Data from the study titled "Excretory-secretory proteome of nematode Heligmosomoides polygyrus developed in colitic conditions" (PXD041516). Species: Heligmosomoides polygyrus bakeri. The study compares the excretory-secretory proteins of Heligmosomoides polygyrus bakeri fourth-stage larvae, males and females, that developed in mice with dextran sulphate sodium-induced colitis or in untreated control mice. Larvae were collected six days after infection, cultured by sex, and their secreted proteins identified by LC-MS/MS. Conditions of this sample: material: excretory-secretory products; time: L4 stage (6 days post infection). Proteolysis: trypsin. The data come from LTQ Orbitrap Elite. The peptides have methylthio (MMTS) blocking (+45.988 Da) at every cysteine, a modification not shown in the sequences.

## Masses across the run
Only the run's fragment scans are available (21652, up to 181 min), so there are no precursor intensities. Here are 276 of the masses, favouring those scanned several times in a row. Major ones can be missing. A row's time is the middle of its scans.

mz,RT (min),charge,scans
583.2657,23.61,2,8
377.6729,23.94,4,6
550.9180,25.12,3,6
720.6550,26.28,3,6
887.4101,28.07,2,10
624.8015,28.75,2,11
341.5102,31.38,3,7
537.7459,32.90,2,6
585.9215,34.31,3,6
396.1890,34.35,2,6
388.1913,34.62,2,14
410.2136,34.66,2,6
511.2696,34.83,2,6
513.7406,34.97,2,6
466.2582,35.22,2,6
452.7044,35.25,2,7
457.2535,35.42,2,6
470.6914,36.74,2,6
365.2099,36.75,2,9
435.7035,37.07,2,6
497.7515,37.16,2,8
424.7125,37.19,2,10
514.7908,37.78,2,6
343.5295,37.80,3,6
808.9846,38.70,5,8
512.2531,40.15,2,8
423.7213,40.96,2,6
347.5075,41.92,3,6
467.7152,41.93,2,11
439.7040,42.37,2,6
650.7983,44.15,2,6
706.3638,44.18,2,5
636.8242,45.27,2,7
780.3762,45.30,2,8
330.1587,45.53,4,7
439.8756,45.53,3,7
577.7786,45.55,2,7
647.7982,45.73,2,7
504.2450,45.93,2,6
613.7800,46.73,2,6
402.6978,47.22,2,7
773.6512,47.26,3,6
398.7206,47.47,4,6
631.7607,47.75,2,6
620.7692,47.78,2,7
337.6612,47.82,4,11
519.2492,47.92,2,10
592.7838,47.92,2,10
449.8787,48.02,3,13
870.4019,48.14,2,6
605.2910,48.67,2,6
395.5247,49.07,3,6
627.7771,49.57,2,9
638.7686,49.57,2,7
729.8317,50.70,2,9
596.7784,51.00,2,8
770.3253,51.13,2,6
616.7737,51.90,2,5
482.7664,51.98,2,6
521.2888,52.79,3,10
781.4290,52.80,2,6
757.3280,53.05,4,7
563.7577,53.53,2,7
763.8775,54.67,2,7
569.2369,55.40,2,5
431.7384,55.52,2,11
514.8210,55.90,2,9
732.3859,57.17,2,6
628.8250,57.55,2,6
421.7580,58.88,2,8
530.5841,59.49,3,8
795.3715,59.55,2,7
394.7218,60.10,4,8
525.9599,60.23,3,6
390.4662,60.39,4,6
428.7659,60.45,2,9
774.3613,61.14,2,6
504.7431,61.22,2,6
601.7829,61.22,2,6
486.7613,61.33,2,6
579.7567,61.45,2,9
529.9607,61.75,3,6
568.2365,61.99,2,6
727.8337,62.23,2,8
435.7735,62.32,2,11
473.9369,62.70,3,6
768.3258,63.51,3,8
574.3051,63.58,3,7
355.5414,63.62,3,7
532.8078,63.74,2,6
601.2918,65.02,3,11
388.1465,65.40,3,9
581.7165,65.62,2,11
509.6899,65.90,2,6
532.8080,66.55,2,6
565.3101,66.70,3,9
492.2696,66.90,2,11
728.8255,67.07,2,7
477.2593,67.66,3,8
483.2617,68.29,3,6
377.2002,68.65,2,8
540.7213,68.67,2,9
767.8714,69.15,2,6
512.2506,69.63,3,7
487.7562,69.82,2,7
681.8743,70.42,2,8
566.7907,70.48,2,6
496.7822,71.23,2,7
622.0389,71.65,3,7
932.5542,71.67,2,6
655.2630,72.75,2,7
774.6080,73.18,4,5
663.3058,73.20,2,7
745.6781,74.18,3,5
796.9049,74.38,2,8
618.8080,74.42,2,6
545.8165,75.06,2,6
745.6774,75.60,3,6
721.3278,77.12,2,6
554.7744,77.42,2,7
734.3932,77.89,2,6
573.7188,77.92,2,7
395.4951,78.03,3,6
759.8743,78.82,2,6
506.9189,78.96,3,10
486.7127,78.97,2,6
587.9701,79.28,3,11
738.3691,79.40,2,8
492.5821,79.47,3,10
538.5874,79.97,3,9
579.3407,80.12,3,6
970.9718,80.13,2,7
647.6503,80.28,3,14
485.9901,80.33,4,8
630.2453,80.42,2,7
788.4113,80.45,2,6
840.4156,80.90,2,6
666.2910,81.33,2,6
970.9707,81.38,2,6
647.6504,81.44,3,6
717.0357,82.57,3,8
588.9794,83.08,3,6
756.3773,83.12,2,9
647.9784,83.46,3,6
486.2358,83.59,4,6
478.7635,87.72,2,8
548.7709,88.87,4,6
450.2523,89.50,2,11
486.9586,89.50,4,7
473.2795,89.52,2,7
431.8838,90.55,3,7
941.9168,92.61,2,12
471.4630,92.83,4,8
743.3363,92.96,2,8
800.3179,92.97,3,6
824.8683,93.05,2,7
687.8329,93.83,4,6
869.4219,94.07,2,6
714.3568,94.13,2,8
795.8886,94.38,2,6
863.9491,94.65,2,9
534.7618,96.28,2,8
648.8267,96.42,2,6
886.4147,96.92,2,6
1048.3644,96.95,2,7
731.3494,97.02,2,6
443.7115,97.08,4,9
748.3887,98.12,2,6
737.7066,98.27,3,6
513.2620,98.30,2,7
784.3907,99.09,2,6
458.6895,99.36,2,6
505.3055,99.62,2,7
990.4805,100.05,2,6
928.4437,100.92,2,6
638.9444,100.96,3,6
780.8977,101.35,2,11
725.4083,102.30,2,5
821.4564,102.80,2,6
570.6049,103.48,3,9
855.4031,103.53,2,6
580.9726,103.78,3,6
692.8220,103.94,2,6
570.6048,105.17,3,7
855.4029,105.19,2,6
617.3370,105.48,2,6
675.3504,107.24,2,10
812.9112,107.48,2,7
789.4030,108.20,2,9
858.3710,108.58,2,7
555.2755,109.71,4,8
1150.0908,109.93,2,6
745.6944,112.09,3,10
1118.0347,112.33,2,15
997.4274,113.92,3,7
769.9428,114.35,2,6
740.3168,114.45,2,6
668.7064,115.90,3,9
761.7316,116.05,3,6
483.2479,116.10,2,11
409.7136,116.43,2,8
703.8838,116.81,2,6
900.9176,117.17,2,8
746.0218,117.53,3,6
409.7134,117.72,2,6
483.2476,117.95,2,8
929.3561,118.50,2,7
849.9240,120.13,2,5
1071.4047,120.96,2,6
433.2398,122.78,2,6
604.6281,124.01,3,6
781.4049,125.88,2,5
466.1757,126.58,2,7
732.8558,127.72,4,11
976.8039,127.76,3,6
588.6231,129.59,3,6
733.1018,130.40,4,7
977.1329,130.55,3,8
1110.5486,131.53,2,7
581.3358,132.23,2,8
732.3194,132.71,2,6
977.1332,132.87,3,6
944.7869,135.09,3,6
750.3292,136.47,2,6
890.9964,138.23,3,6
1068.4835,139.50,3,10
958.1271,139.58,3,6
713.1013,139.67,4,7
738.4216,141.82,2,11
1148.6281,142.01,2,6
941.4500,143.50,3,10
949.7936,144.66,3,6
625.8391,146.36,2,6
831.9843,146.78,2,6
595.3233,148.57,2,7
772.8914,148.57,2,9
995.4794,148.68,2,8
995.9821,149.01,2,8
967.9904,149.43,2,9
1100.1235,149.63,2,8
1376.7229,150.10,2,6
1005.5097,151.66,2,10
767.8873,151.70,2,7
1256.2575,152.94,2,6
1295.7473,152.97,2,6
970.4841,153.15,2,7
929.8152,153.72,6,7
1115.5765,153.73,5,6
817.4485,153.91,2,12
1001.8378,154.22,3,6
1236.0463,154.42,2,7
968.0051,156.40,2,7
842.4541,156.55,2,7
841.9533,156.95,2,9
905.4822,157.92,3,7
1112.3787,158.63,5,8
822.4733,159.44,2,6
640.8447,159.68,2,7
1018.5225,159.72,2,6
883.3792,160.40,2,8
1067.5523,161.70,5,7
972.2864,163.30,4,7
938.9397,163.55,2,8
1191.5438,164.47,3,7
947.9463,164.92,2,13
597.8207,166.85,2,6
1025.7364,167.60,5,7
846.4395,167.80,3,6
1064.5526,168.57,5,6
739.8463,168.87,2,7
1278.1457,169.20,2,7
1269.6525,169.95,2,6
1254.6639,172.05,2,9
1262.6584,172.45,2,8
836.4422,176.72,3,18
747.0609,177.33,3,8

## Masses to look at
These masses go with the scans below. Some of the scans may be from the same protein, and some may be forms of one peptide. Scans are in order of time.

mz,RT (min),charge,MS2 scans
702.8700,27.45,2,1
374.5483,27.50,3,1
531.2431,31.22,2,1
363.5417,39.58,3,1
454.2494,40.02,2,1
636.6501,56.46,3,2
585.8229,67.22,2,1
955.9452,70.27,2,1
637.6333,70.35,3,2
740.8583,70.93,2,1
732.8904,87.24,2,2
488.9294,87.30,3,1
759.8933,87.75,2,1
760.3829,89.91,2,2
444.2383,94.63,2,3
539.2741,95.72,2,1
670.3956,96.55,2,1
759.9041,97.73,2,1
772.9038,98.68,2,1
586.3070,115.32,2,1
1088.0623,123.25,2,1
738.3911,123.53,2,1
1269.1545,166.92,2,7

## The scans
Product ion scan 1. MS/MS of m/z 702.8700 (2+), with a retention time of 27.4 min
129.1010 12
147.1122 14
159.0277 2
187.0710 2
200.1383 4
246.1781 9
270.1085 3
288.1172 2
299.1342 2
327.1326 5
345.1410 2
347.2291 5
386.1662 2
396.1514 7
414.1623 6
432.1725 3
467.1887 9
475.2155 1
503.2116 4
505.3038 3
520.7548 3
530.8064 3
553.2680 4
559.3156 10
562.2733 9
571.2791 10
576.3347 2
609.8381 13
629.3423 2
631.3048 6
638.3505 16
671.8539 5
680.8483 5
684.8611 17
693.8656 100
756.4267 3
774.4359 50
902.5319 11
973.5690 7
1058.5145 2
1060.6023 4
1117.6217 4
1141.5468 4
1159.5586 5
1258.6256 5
Leading candidate: EGTGSAKPTAGTTVK 99%
Peak identities:
129.1010	y1-H2O
147.1122	y1
187.0710	b2
200.1383	internal-AK
246.1781	y2
270.1085	b3-H2O
288.1172	b3
327.1326	b4-H2O
345.1410	b4
347.2291	y3
414.1623	b5-H2O
432.1725	b5
475.2155	a6
503.2116	b6
505.3038	y5
520.7548	b12-H2O++
530.8064	y11++
559.3156	y12++
571.2791	b13-H2O++
576.3347	y6
609.8381	y13++
629.3423	y14-H2O++
631.3048	b7
638.3505	y14++
693.8656	precursor-H2O++
756.4267	y8-H2O
774.4359	y8
902.5319	y9
973.5690	y10
1058.5145	b12
1060.6023	y11
1117.6217	y12
1141.5468	b13-H2O
1159.5586	b13
1258.6256	b14

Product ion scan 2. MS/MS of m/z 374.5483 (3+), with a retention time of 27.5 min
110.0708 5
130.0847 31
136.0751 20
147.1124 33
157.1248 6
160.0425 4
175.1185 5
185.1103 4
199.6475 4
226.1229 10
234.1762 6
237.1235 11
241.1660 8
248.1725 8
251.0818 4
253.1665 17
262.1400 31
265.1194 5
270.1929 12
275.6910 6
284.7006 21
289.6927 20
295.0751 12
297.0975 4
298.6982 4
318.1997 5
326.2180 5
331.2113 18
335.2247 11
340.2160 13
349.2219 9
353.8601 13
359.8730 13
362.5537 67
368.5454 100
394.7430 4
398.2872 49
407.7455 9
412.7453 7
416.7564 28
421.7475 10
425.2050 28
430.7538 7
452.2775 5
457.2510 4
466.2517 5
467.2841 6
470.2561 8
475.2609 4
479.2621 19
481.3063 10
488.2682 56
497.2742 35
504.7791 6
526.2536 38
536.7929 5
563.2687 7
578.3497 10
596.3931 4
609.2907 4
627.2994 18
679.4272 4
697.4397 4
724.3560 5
Leading candidate: LRKPTTYDK 99%
Peak identities:
130.0847	y1-NH3
136.0751	imm. Y
147.1124	y1
199.6475	b3++
237.1235	internal-TY-CO
248.1725	b4++
253.1665	b2-NH3
262.1400	y2
265.1194	internal-TY
270.1929	b2
289.6927	b5-H2O++
298.6982	b5++
340.2160	b6-H2O++
349.2219	b6++
368.5454	precursor-H2O+++
398.2872	b3
421.7475	b7-H2O++
425.2050	y3
430.7538	b7++
479.2621	b8-H2O++
488.2682	b8++
504.7791	y8++
526.2536	y4
596.3931	b5
609.2907	y5-H2O
627.2994	y5
679.4272	b6-H2O
697.4397	b6
724.3560	y6

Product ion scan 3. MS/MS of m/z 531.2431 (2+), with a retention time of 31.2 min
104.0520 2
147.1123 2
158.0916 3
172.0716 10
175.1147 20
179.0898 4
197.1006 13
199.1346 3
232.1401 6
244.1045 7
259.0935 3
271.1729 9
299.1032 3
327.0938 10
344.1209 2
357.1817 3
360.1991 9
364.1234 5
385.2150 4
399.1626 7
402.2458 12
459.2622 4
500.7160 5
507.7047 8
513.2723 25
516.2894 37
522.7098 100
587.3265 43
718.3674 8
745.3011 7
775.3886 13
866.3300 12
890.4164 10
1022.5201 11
Leading candidate: GNDGMAGVQGR 99%
Peak identities:
104.0520	imm. M
158.0916	y1-NH3
172.0716	b2
232.1401	y2
327.0938	b4-NH3
344.1209	b4
360.1991	y3
516.2894	y5
587.3265	y6
718.3674	y7
775.3886	y8
890.4164	y9

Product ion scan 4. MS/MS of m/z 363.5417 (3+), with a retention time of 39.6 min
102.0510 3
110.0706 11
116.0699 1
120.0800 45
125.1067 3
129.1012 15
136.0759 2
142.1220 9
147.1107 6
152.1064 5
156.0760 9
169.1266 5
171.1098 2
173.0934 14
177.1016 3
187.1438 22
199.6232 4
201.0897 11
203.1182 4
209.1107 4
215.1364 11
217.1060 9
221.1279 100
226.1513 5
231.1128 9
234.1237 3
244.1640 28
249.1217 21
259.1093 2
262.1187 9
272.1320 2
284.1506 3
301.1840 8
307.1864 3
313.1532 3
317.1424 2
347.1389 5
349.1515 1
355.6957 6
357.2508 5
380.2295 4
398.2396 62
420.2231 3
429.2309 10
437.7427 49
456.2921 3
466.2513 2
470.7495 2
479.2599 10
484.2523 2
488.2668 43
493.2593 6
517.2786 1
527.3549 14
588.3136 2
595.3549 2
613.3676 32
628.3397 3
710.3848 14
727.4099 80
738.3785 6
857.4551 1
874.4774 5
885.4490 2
Leading candidate: LTFNSKPGPK 99%
Peak identities:
120.0800	imm. F
129.1012	y1-H2O
147.1107	y1
187.1438	a2
199.6232	y4++
215.1364	b2
221.1279	internal-TF-CO
231.1128	internal-TF-H2O
234.1237	internal-FN-CO
244.1640	y2
249.1217	internal-TF
262.1187	internal-FN
301.1840	y3
307.1864	y6++
349.1515	internal-FNS
355.6957	y7-NH3++
380.2295	y4-H2O
398.2396	y4
429.2309	y8-NH3++
437.7427	y8++
479.2599	y9-H2O++
488.2668	y9++
595.3549	y6-H2O
613.3676	y6
710.3848	y7-NH3
727.4099	y7
857.4551	y8-NH3
874.4774	y8

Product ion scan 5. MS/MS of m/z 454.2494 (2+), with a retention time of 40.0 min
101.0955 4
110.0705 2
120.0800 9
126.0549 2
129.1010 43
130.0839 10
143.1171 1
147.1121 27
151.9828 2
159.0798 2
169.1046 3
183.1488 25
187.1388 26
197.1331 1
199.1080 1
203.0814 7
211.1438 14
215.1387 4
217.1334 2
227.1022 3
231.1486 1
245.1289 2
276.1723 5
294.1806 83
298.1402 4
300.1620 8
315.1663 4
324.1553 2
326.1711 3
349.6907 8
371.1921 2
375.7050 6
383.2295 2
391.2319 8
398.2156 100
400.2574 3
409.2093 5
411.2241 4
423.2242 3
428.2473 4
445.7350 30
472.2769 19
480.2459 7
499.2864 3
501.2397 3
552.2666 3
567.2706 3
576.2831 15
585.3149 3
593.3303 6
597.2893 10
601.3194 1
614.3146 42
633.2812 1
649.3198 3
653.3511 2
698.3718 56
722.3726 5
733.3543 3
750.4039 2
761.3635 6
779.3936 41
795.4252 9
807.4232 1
Leading candidate: KGEIADFK 99%
Peak identities:
120.0800	imm. F
129.1010	y1-H2O
130.0839	y1-NH3
147.1121	y1
276.1723	y2-H2O
294.1806	y2
298.1402	b3-NH3
315.1663	b3
371.1921	internal-GEIA
400.2574	a4
409.2093	y3
411.2241	b4-NH3
428.2473	b4
445.7350	precursor-NH3++
480.2459	y4
499.2864	b5
593.3303	y5
597.2893	b6-NH3
614.3146	b6
722.3726	y6
779.3936	y7

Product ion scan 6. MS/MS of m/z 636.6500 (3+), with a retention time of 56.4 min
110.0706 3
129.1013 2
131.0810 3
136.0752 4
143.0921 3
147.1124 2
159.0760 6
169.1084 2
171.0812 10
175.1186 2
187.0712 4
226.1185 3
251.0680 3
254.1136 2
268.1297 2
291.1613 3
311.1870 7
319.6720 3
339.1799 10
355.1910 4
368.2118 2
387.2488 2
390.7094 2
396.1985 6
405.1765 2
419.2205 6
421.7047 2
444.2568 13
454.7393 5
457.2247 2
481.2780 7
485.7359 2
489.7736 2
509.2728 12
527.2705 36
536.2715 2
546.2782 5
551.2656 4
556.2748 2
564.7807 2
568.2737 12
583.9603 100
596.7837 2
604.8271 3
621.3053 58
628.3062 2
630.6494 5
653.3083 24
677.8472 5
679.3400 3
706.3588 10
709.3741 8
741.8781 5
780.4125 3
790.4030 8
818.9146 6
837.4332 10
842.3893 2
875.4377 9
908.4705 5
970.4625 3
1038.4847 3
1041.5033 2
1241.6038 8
Leading candidate: GTP[+15.9949]GPAGLP[+15.9949]GYAGAAGHP[+15.9949]GVR 75% or other 25%
Peak identities:
110.0706	imm. H
131.0810	a2
136.0752	imm. Y
159.0760	b2
175.1186	y1
226.1185	internal-GPA
254.1136	b3-H2O
268.1297	internal-P[+15.9949]GP
291.1613	y5++
319.6720	y6++
355.1910	y7++
390.7094	y8++
405.1765	internal-P[+15.9949]GYA
419.2205	y9++
444.2568	y4
454.7393	y10++
509.2728	internal-P[+15.9949]GPAGL
536.2715	y11++
546.2782	y18+++
564.7807	y12++
583.9603	y19+++
621.3053	y13++
630.6494	precursor-H2O+++
677.8472	y14++
706.3588	y15++
709.3741	y7
741.8781	y16++
780.4125	y8
790.4030	y17++
818.9146	y18++
837.4332	y9
875.4377	y19++
908.4705	y10
1241.6038	y13

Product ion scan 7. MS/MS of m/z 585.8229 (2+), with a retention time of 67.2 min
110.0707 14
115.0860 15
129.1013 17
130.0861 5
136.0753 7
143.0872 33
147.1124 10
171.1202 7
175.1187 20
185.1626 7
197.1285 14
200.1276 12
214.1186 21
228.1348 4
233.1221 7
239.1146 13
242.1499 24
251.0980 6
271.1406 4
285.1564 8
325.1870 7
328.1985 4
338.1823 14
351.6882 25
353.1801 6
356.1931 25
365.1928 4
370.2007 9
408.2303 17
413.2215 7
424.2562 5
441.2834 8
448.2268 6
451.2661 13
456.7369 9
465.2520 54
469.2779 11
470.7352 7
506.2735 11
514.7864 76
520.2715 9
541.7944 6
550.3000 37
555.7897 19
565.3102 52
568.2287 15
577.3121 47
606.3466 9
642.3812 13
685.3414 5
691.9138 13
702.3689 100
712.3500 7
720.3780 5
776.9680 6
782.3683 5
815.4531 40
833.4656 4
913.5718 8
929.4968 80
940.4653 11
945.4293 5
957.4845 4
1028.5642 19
Leading candidate: AAVNLHNLYR 99%
Peak identities:
110.0707	imm. H
115.0860	a2
136.0753	imm. Y
175.1187	y1
214.1186	internal-VN
228.1348	internal-NL
242.1499	b3
285.1564	internal-AVN
328.1985	a4
338.1823	y2
351.6882	y5++
356.1931	b4
365.1928	internal-NLH
408.2303	y6++
441.2834	a5
451.2661	y3
456.7369	y7-NH3++
465.2520	y7++
469.2779	b5
506.2735	y8-NH3++
514.7864	y8++
541.7944	y9-NH3++
550.3000	y9++
565.3102	y4
577.3121	precursor-NH3++
685.3414	y5-NH3
702.3689	y5
720.3780	b7
815.4531	y6
833.4656	b8
929.4968	y7
1028.5642	y8

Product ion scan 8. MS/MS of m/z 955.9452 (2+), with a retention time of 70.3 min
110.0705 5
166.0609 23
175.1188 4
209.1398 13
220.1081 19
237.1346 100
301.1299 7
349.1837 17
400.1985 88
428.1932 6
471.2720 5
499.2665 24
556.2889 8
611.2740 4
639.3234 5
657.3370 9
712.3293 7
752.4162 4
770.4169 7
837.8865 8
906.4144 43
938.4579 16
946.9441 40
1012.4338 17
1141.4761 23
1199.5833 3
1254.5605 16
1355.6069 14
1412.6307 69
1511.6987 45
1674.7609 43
Leading candidate: VHYVGTLENGETFDSSR 99%
Peak identities:
110.0705	imm. H
175.1188	y1
209.1398	a2
237.1346	b2
301.1299	internal-HY
349.1837	y3
400.1985	b3
471.2720	a4
499.2665	b4
556.2889	b5
611.2740	y5
639.3234	b6-H2O
657.3370	b6
712.3293	y6
752.4162	b7-H2O
770.4169	b7
837.8865	y15++
906.4144	y16++
946.9441	precursor-H2O++
1012.4338	y9
1141.4761	y10
1254.5605	y11
1355.6069	y12
1412.6307	y13
1511.6987	y14
1674.7609	y15

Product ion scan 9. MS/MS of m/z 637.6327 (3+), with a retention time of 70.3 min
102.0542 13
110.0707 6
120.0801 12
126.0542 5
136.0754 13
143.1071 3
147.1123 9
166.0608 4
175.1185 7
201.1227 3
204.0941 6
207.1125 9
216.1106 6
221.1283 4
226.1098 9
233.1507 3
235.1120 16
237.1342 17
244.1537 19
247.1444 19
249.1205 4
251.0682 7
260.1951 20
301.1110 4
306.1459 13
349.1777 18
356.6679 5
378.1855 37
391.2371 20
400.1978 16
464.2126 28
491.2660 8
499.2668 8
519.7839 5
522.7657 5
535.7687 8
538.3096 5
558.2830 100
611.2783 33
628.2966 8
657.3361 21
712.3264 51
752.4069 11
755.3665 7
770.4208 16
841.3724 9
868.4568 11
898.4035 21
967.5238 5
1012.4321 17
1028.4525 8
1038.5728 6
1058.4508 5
The same neutral mass as scan 8, in a different charge state and at about the same time. Shared peaks include scan 8's b4, b6, b7, y1, y3, y5, y6 and y9.
Leading candidate: VHYVGTLENGETFDSSR 99%
Peak identities:
102.0542	imm. E
110.0707	imm. H
120.0801	imm. F
136.0754	imm. Y
175.1185	y1
237.1342	b2
306.1459	y5++
349.1777	y3
356.6679	y6++
400.1978	b3
464.2126	y4
499.2668	b4
535.7687	b10++
611.2783	y5
657.3361	b6
712.3264	y6
752.4069	b7-H2O
770.4208	b7
841.3724	y7
898.4035	y8
1012.4321	y9

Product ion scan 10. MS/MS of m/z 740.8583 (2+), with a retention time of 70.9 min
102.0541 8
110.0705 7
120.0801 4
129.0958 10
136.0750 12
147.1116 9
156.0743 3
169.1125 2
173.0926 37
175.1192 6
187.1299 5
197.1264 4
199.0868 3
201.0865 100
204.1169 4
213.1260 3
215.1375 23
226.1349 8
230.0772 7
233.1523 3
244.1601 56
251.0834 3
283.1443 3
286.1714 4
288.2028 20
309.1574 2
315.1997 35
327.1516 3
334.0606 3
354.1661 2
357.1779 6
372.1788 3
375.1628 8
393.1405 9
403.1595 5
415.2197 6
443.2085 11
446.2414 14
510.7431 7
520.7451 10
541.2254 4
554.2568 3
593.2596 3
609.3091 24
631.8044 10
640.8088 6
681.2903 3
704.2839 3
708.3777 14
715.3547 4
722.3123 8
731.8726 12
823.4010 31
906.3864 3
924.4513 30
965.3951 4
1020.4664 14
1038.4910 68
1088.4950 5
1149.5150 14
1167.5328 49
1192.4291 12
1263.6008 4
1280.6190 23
Leading candidate: AELENTDVYMAPK 90%
Peak identities:
102.0541	imm. E
136.0750	imm. Y
147.1116	y1
173.0926	a2
201.0865	b2
286.1714	a3
315.1997	y3
354.1661	internal-ELE-H2O
357.1779	internal-LEN
372.1788	internal-ELE
415.2197	a4
443.2085	b4
446.2414	y4
510.7431	y9-H2O++
609.3091	y5
631.8044	y11-H2O++
640.8088	y11++
708.3777	y6
823.4010	y7
924.4513	y8
1020.4664	y9-H2O
1038.4910	y9
1149.5150	y10-H2O
1167.5328	y10
1263.6008	y11-NH3
1280.6190	y11

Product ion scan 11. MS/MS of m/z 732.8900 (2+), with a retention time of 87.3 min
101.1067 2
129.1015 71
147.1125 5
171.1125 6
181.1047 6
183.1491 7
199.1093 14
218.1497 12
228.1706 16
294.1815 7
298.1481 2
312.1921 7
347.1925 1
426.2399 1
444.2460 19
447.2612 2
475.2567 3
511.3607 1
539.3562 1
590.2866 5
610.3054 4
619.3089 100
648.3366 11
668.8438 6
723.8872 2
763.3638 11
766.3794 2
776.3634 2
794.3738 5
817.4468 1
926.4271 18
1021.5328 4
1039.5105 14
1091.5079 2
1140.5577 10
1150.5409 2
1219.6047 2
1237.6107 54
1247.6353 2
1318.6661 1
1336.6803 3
Leading candidate: KVPTLYDGFPEAK 99%
Peak identities:
101.1067	a1
129.1015	y1-H2O
147.1125	y1
171.1125	internal-PT-CO
199.1093	internal-PT
218.1497	y2
228.1706	b2
294.1815	internal-PTL-H2O
312.1921	internal-PTL
347.1925	y3
426.2399	y4-H2O
444.2460	y4
475.2567	internal-PTLY
511.3607	a5
539.3562	b5
590.2866	internal-PTLYD
610.3054	y11-H2O++
619.3089	y11++
648.3366	y6
668.8438	y12++
723.8872	precursor-H2O++
763.3638	y7
817.4468	b7
926.4271	y8
1021.5328	b9
1039.5105	y9
1140.5577	y10
1219.6047	y11-H2O
1237.6107	y11
1247.6353	b11
1318.6661	b12
1336.6803	y12

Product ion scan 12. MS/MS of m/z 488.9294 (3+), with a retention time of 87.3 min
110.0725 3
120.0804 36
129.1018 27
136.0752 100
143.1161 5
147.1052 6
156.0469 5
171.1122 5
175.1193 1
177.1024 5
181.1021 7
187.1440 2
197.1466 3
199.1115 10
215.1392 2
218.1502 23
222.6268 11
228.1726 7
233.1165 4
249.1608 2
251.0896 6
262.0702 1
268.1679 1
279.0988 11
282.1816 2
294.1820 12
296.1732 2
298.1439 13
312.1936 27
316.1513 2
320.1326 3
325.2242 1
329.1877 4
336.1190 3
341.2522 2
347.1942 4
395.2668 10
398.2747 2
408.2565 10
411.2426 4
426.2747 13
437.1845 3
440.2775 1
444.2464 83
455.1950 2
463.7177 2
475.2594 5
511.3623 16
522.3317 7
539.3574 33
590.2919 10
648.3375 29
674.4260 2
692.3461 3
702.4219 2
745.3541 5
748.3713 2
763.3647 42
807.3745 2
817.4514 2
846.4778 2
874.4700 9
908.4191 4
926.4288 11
The same neutral mass as scan 11, at another charge and at about the same time. Recurring here: scan 11's b5, b7, y2, y3, y4, y6, y7 and y8.
Leading candidate: KVPTLYDGFPEAK 99%
Peak identities:
120.0804	imm. F
129.1018	y1-H2O
136.0752	imm. Y
187.1440	internal-TL-CO
215.1392	internal-TL
218.1502	y2
222.6268	y4++
228.1726	b2
279.0988	internal-YD
294.1820	internal-PTL-H2O
312.1936	internal-PTL
325.2242	b3
336.1190	internal-YDG
347.1942	y3
398.2747	a4
426.2747	b4
444.2464	y4
463.7177	y8++
475.2594	internal-PTLY
511.3623	a5
522.3317	b5-NH3
539.3574	b5
648.3375	y6
674.4260	a6
702.4219	b6
745.3541	y7-H2O
763.3647	y7
817.4514	b7
846.4778	a8
874.4700	b8
908.4191	y8-H2O
926.4288	y8

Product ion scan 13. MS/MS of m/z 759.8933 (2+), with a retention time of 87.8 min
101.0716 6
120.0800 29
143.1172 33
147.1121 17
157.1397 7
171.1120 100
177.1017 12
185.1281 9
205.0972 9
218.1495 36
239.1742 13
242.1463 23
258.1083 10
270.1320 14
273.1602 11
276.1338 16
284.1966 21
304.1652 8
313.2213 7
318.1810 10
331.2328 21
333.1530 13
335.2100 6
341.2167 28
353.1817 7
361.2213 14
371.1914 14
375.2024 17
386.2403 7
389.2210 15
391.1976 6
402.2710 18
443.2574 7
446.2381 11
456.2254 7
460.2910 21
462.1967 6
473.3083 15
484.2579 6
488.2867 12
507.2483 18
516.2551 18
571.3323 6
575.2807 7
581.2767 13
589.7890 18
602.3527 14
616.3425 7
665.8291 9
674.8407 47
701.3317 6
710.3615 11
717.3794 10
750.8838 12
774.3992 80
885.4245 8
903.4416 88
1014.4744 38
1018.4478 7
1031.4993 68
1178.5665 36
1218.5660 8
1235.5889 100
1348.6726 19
Leading candidate: VALGFQEGDEAALAK 99%
Peak identities:
101.0716	imm. Q
120.0800	imm. F
143.1172	a2
147.1121	y1
171.1120	b2
177.1017	internal-GF-CO
185.1281	internal-AL
205.0972	internal-GF
218.1495	y2
258.1083	internal-QE
276.1338	internal-FQ
284.1966	b3
313.2213	y3-H2O
318.1810	internal-LGF
331.2328	y3
333.1530	internal-GFQ
341.2167	b4
389.2210	internal-ALGF
402.2710	y4
446.2381	internal-LGFQ
460.2910	a5
462.1967	internal-GFQE
473.3083	y5
488.2867	b5
507.2483	y10-H2O++
516.2551	y10++
581.2767	y11-NH3++
589.7890	y11++
602.3527	y6
616.3425	b6
665.8291	y13-H2O++
674.8407	y13++
710.3615	y14++
717.3794	y7
750.8838	precursor-H2O++
774.3992	y8
885.4245	y9-H2O
903.4416	y9
1014.4744	y10-NH3
1031.4993	y10
1178.5665	y11
1218.5660	y12-NH3
1235.5889	y12
1348.6726	y13

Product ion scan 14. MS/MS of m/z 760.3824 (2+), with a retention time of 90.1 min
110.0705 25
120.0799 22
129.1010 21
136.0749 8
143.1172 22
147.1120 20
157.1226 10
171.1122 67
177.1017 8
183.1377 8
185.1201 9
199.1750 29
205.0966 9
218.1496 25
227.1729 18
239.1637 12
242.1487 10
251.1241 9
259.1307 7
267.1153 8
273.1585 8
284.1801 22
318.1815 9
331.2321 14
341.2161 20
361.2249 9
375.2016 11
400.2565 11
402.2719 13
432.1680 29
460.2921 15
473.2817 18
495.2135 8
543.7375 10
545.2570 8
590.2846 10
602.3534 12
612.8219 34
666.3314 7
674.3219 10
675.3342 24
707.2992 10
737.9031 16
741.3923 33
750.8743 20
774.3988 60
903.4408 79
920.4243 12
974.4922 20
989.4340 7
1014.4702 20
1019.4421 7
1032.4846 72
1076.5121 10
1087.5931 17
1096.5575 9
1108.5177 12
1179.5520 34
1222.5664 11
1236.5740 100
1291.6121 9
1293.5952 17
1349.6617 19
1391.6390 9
Relative to scan 13, the neutral mass is about 0.98 Da heavier. Recurring here: that scan's b4, y1, y2, y3, y4, y6, y8 and y9. Shifted by that mass, divided by the ion's charge: that scan's y10 to 1032.4846, y11 to 1179.5520, y11++ to 590.2846, y12 to 1236.5740, y13 to 1349.6617.
Leading candidate: VALGFQ[+0.9840]EGDEAALAK 99%
Peak identities:
120.0799	imm. F
129.1010	y1-H2O
143.1172	a2
147.1120	y1
171.1122	b2
177.1017	internal-GF-CO
205.0966	internal-GF
218.1496	y2
242.1487	internal-ALG
318.1815	internal-LGF
331.2321	y3
341.2161	b4
402.2719	y4
590.2846	y11++
602.3534	y6
666.3314	y13-H2O++
675.3342	y13++
774.3988	y8
903.4408	y9
1014.4702	y10-H2O
1032.4846	y10
1179.5520	y11
1236.5740	y12
1349.6617	y13

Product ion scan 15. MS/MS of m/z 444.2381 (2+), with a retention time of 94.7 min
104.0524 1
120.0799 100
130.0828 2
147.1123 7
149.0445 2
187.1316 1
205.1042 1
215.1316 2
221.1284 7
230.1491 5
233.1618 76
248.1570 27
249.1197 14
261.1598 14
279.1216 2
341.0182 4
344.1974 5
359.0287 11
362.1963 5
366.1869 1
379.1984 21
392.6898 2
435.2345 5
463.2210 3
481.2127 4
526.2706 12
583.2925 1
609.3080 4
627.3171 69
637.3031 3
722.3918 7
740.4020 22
Leading candidate: FLTFMTK 99%
Peak identities:
104.0524	imm. M
120.0799	imm. F
147.1123	y1
230.1491	y2-H2O
233.1618	a2
248.1570	y2
261.1598	b2
344.1974	b3-H2O
362.1963	y6-NH3++
379.1984	y3
435.2345	precursor-H2O++
481.2127	internal-TFMT
526.2706	y4
609.3080	y5-H2O
627.3171	y5
722.3918	y6-H2O
740.4020	y6

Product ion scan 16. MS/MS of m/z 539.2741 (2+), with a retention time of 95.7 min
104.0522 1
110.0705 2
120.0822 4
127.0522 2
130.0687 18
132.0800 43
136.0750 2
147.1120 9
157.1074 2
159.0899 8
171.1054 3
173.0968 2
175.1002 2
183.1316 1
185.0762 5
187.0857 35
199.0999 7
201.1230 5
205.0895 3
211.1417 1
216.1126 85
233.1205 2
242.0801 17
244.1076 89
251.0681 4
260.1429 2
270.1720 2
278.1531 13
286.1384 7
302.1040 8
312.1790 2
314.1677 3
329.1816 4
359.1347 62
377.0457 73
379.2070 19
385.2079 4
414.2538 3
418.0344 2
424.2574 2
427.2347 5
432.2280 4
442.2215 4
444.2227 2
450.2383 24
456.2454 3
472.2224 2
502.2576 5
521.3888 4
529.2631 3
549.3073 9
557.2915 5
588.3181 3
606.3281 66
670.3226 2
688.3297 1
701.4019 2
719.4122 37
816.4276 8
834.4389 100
Leading candidate: GWDLGVATMK 99%
Peak identities:
104.0522	imm. M
147.1120	y1
159.0899	imm. W
216.1126	a2
244.1076	b2
260.1429	y2-H2O
278.1531	y2
286.1384	internal-DLG
329.1816	internal-GVAT
359.1347	b3
385.2079	internal-DLGV
432.2280	y4-H2O
444.2227	a4
450.2383	y4
472.2224	b4
549.3073	y5
588.3181	y6-H2O
606.3281	y6
701.4019	y7-H2O
719.4122	y7
816.4276	y8-H2O
834.4389	y8

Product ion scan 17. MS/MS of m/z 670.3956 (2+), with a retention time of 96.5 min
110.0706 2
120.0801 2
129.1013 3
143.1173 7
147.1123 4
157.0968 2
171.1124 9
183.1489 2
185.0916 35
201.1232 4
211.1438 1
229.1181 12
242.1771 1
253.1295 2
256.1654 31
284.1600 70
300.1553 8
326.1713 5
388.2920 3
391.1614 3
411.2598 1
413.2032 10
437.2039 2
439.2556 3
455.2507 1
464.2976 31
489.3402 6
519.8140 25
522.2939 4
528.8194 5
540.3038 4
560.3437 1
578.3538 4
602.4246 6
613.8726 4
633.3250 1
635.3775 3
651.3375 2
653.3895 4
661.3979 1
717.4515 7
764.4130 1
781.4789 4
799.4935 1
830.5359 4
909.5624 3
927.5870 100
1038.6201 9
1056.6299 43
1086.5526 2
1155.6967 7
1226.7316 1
Leading candidate: [+42.0106]-AAVEPIDITLKK 99%
Peak identities:
129.1013	y1-H2O
143.1173	internal-AV-CO
147.1123	y1
157.0968	a2
171.1124	internal-AV
183.1489	internal-PI-CO
185.0916	b2
201.1232	internal-VE-CO
211.1438	internal-PI
229.1181	internal-VE
256.1654	a3
284.1600	b3
300.1553	internal-AVE
326.1713	internal-VEP
388.2920	y3
413.2032	b4
439.2556	internal-VEPI
464.2976	y8++
489.3402	y4
519.8140	y9-H2O++
528.8194	y9++
540.3038	internal-PIDIT
578.3538	y10++
602.4246	y5
613.8726	y11++
653.3895	internal-PIDITL
717.4515	y6
830.5359	y7
927.5870	y8
1038.6201	y9-H2O
1056.6299	y9
1155.6967	y10
1226.7316	y11

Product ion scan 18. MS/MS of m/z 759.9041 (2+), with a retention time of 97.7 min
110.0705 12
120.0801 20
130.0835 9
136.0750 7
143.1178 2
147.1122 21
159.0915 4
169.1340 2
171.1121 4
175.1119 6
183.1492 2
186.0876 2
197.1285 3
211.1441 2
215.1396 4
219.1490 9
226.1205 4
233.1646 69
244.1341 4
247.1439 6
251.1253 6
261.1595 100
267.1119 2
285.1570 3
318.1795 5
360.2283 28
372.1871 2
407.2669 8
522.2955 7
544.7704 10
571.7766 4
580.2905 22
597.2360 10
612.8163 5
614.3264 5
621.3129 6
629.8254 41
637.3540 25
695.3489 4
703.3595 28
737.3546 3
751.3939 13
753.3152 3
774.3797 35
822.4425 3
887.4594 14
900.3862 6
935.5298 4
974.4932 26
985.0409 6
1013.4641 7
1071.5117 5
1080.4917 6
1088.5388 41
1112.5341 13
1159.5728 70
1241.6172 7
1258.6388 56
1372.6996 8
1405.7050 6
Leading candidate: IFVANSIHDDFLK 99%
Peak identities:
110.0705	imm. H
120.0801	imm. F
143.1178	internal-VA-CO
147.1122	y1
171.1121	internal-VA
186.0876	internal-AN
219.1490	internal-FV-CO
233.1646	a2
247.1439	internal-FV
261.1595	b2
285.1570	internal-VAN
318.1795	internal-FVA
360.2283	b3
372.1871	internal-VANS
407.2669	y3
522.2955	y4
544.7704	y9++
571.7766	y10-NH3++
580.2905	y10++
614.3264	b6-H2O
629.8254	y11++
703.3595	y12++
751.3939	precursor-NH3++
774.3797	y6
887.4594	y7
974.4932	y8
1071.5117	y9-NH3
1088.5388	y9
1112.5341	b10
1159.5728	y10
1258.6388	y11
1372.6996	b12
1405.7050	y12

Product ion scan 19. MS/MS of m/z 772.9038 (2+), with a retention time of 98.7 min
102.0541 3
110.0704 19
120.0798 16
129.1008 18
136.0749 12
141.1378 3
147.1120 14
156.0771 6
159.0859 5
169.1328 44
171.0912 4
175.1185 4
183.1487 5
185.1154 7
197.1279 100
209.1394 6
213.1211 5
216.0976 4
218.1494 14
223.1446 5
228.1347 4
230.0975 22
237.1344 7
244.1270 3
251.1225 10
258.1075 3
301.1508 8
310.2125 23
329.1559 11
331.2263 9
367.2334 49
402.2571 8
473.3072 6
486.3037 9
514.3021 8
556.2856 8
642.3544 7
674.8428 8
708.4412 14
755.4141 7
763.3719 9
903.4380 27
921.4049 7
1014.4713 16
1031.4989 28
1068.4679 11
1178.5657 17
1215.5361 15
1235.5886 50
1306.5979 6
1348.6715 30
Against scan 13, the neutral mass is about 26.02 Da heavier. The peaks in common include that scan's y2, y5, y9, y10, y11, y12, y13 and y13++. Moved by the same mass: scan 13's b2 to 197.1279, b3 to 310.2125, b4 to 367.2334, b5 to 514.3021, b6 to 642.3544.
Leading candidate: [+26.0157]-VALGFQEGDEAALAK 85% or other 15%
Peak identities:
102.0541	imm. E
120.0798	imm. F
129.1008	y1-H2O
147.1120	y1
169.1328	a2
197.1279	b2
218.1494	y2
258.1075	internal-QE
310.2125	b3
367.2334	b4
473.3072	y5
486.3037	a5
514.3021	b5
642.3544	b6
674.8428	y13++
903.4380	y9
1014.4713	y10-NH3
1031.4989	y10
1178.5657	y11
1235.5886	y12
1348.6715	y13

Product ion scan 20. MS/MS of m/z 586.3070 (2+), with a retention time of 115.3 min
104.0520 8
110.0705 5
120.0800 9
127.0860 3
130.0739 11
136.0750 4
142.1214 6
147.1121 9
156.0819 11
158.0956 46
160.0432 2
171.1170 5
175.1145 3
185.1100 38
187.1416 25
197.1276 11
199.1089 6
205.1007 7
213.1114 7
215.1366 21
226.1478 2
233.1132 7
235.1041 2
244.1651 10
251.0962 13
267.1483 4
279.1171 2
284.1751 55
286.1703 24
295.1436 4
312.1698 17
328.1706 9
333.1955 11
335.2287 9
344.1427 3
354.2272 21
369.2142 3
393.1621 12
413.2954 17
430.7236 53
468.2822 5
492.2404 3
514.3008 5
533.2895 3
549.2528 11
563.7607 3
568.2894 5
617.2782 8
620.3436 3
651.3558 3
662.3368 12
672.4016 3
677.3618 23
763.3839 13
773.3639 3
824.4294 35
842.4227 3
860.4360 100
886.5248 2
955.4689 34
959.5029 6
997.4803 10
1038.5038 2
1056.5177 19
Leading candidate: ITMFGSSLWK selected as M+2 99%
Peak identities:
104.0520	imm. M
120.0800	imm. F
147.1121	y1
187.1416	a2
197.1276	b2-H2O
215.1366	b2
328.1706	b3-H2O
333.1955	y2
620.3436	y5
677.3618	y6
824.4294	y7
955.4689	y8
1038.5038	y9-H2O
1056.5177	y9

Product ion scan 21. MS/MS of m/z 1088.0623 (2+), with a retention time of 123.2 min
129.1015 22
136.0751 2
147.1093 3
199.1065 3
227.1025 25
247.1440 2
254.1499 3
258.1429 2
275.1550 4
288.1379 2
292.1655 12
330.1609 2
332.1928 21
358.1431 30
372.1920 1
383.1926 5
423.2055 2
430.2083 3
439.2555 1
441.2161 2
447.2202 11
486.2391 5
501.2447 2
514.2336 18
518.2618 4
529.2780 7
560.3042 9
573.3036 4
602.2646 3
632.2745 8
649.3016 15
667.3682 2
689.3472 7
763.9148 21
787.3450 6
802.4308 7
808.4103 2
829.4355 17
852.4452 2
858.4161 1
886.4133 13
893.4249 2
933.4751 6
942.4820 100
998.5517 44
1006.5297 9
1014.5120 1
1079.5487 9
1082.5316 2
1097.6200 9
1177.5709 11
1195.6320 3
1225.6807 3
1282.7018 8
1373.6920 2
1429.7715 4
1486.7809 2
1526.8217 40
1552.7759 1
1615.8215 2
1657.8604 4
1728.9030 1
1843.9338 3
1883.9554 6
Leading candidate: YKPEMPFGQVPVLEIDGQK 99%
Peak identities:
129.1015	y1-H2O
136.0751	imm. Y
199.1065	internal-PE-CO
227.1025	internal-PE
258.1429	y2-NH3
292.1655	b2
332.1928	y3
358.1431	internal-PEM
372.1920	b3-NH3
430.2083	internal-PFGQ
439.2555	internal-PVLE
447.2202	y4
486.2391	internal-KPEM
518.2618	b4
529.2780	internal-PFGQV
560.3042	y5
602.2646	internal-PEMPF
632.2745	b5-NH3
649.3016	b5
667.3682	internal-PVLEID
689.3472	y6
763.9148	y14++
802.4308	y7
808.4103	b14++
829.4355	y15++
893.4249	b7
933.4751	y17-H2O++
942.4820	y17++
998.5517	y9
1006.5297	y18++
1079.5487	precursor-NH3++
1097.6200	y10
1177.5709	b10
1225.6807	y11
1282.7018	y12
1373.6920	b12
1429.7715	y13
1486.7809	b13
1526.8217	y14
1615.8215	b14
1657.8604	y15
1728.9030	b15
1843.9338	b16
1883.9554	y17

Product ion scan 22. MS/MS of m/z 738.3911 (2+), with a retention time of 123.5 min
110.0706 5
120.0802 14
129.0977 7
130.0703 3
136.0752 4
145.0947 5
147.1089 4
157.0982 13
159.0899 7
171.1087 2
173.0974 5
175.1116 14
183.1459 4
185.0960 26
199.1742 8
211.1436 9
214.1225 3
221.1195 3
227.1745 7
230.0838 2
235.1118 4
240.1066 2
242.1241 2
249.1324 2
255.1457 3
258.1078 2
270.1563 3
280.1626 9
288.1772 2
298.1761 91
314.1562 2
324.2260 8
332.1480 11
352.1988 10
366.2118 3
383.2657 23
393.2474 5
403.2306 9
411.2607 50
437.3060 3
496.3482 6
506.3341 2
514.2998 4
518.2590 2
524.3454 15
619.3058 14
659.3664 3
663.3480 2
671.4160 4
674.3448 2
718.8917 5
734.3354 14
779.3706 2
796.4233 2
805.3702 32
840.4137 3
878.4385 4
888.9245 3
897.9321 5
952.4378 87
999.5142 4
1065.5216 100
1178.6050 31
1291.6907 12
Leading candidate: SPLIIFADTDIDR 99%
Peak identities:
120.0802	imm. F
157.0982	a2
211.1436	internal-PL
227.1745	internal-LI
280.1626	b3-H2O
298.1761	b3
324.2260	internal-PLI
383.2657	a4
393.2474	b4-H2O
403.2306	y3
411.2607	b4
496.3482	a5
506.3341	b5-H2O
518.2590	y4
524.3454	b5
619.3058	y5
671.4160	b6
734.3354	y6
805.3702	y7
952.4378	y8
1065.5216	y9
1178.6050	y10
1291.6907	y11

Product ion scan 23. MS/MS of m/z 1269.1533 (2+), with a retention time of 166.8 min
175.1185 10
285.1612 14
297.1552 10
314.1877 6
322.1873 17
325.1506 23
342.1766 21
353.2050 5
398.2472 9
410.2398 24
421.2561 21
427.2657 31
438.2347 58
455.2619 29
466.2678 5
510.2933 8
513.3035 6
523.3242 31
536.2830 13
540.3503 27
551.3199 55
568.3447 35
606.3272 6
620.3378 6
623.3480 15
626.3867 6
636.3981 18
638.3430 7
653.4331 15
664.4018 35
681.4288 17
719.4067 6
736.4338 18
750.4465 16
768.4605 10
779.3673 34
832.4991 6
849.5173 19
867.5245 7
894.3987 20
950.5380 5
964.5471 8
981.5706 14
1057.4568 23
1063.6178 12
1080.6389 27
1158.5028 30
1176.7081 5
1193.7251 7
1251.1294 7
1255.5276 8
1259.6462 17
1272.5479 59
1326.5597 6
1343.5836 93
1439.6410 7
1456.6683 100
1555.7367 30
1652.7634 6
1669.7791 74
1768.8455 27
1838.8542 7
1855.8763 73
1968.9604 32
Leading candidate: not identified

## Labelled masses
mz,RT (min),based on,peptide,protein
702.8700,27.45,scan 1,EGTGSAKPTAGTTVK,peptidylprolyl isomerase (A0A3P8FXN5)
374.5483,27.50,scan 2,LRKPTTYDK,Sushi domain-containing protein (A0A183FW91)
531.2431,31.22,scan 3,GNDGMAGVQGR,Col_cuticle_N domain-containing protein (A0A183G2I0)
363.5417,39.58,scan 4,LTFNSKPGPK,Sushi domain-containing protein (A0A183FW91)
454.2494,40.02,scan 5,KGEIADFK,peptidylprolyl isomerase (A0A3P8FXN5)
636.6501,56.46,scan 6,GTP[+15.9949]GPAGLP[+15.9949]GYAGAAGHP[+15.9949]GVR (uncertain),"Col_cuticle_N domain-containing protein (A0A183G2I0), if the peptide is right"
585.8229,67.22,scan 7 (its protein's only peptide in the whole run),AAVNLHNLYR,SCP domain-containing protein (A0A3P8A9P7) (rests on one peptide)
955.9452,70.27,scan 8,VHYVGTLENGETFDSSR,peptidylprolyl isomerase (A0A3P8FXN5)
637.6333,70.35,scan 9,VHYVGTLENGETFDSSR,peptidylprolyl isomerase (A0A3P8FXN5)
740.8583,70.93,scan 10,AELENTDVYMAPK,10-formyltetrahydrofolate dehydrogenase (A0A3P7YDJ0)
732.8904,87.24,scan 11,KVPTLYDGFPEAK,glutathione transferase (A0A183FRS0)
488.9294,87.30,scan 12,KVPTLYDGFPEAK,glutathione transferase (A0A183FRS0)
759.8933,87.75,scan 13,VALGFQEGDEAALAK,glutathione transferase (A0A183FRS0)
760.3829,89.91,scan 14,VALGFQ[+0.9840]EGDEAALAK,glutathione transferase (A0A183FRS0)
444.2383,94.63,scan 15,FLTFMTK,glutathione transferase (A0A183FRS0)
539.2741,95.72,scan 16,GWDLGVATMK,peptidylprolyl isomerase (A0A3P8FXN5)
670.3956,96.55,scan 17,[+42.0106]-AAVEPIDITLKK,peptidylprolyl isomerase (A0A3P8FXN5)
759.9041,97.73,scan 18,IFVANSIHDDFLK,10-formyltetrahydrofolate dehydrogenase (A0A3P7YDJ0)
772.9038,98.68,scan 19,[+26.0157]-VALGFQEGDEAALAK,glutathione transferase (A0A183FRS0)
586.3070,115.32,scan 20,ITMFGSSLWK selected as M+2,10-formyltetrahydrofolate dehydrogenase (A0A3P7YDJ0)
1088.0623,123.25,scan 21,YKPEMPFGQVPVLEIDGQK,glutathione transferase (A0A183FRS0)
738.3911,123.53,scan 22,SPLIIFADTDIDR,10-formyltetrahydrofolate dehydrogenase (A0A3P7YDJ0)
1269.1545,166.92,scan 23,unlabelled,-

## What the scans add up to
- Scans 1, 5, 8, 9, 16 and 17: 5 peptides of peptidylprolyl isomerase (HPBE_LOCUS21151, A0A3P8FXN5). These scans cover residues 2-13, 24-55 and 73-90 of its 137 residues.
- Scans 2 and 4: 2 peptides of Sushi domain-containing protein (HPBE_LOCUS12678, A0A183FW91). These scans cover residues 93-111 of its 227 residues.
- Scans 10, 18, 20 and 22: 4 peptides of 10-formyltetrahydrofolate dehydrogenase (HPBE_LOCUS10550, A0A3P7YDJ0). These scans cover residues 249-258, 371-383, 658-670 and 693-705 of its 882 residues.
- Scans 11, 12, 13, 14, 15, 19 and 21: 4 peptides of glutathione transferase (HPBE_LOCUS10558, A0A183FRS0). These scans cover residues 42-60, 108-122, 132-138 and 169-181 of its 205 residues.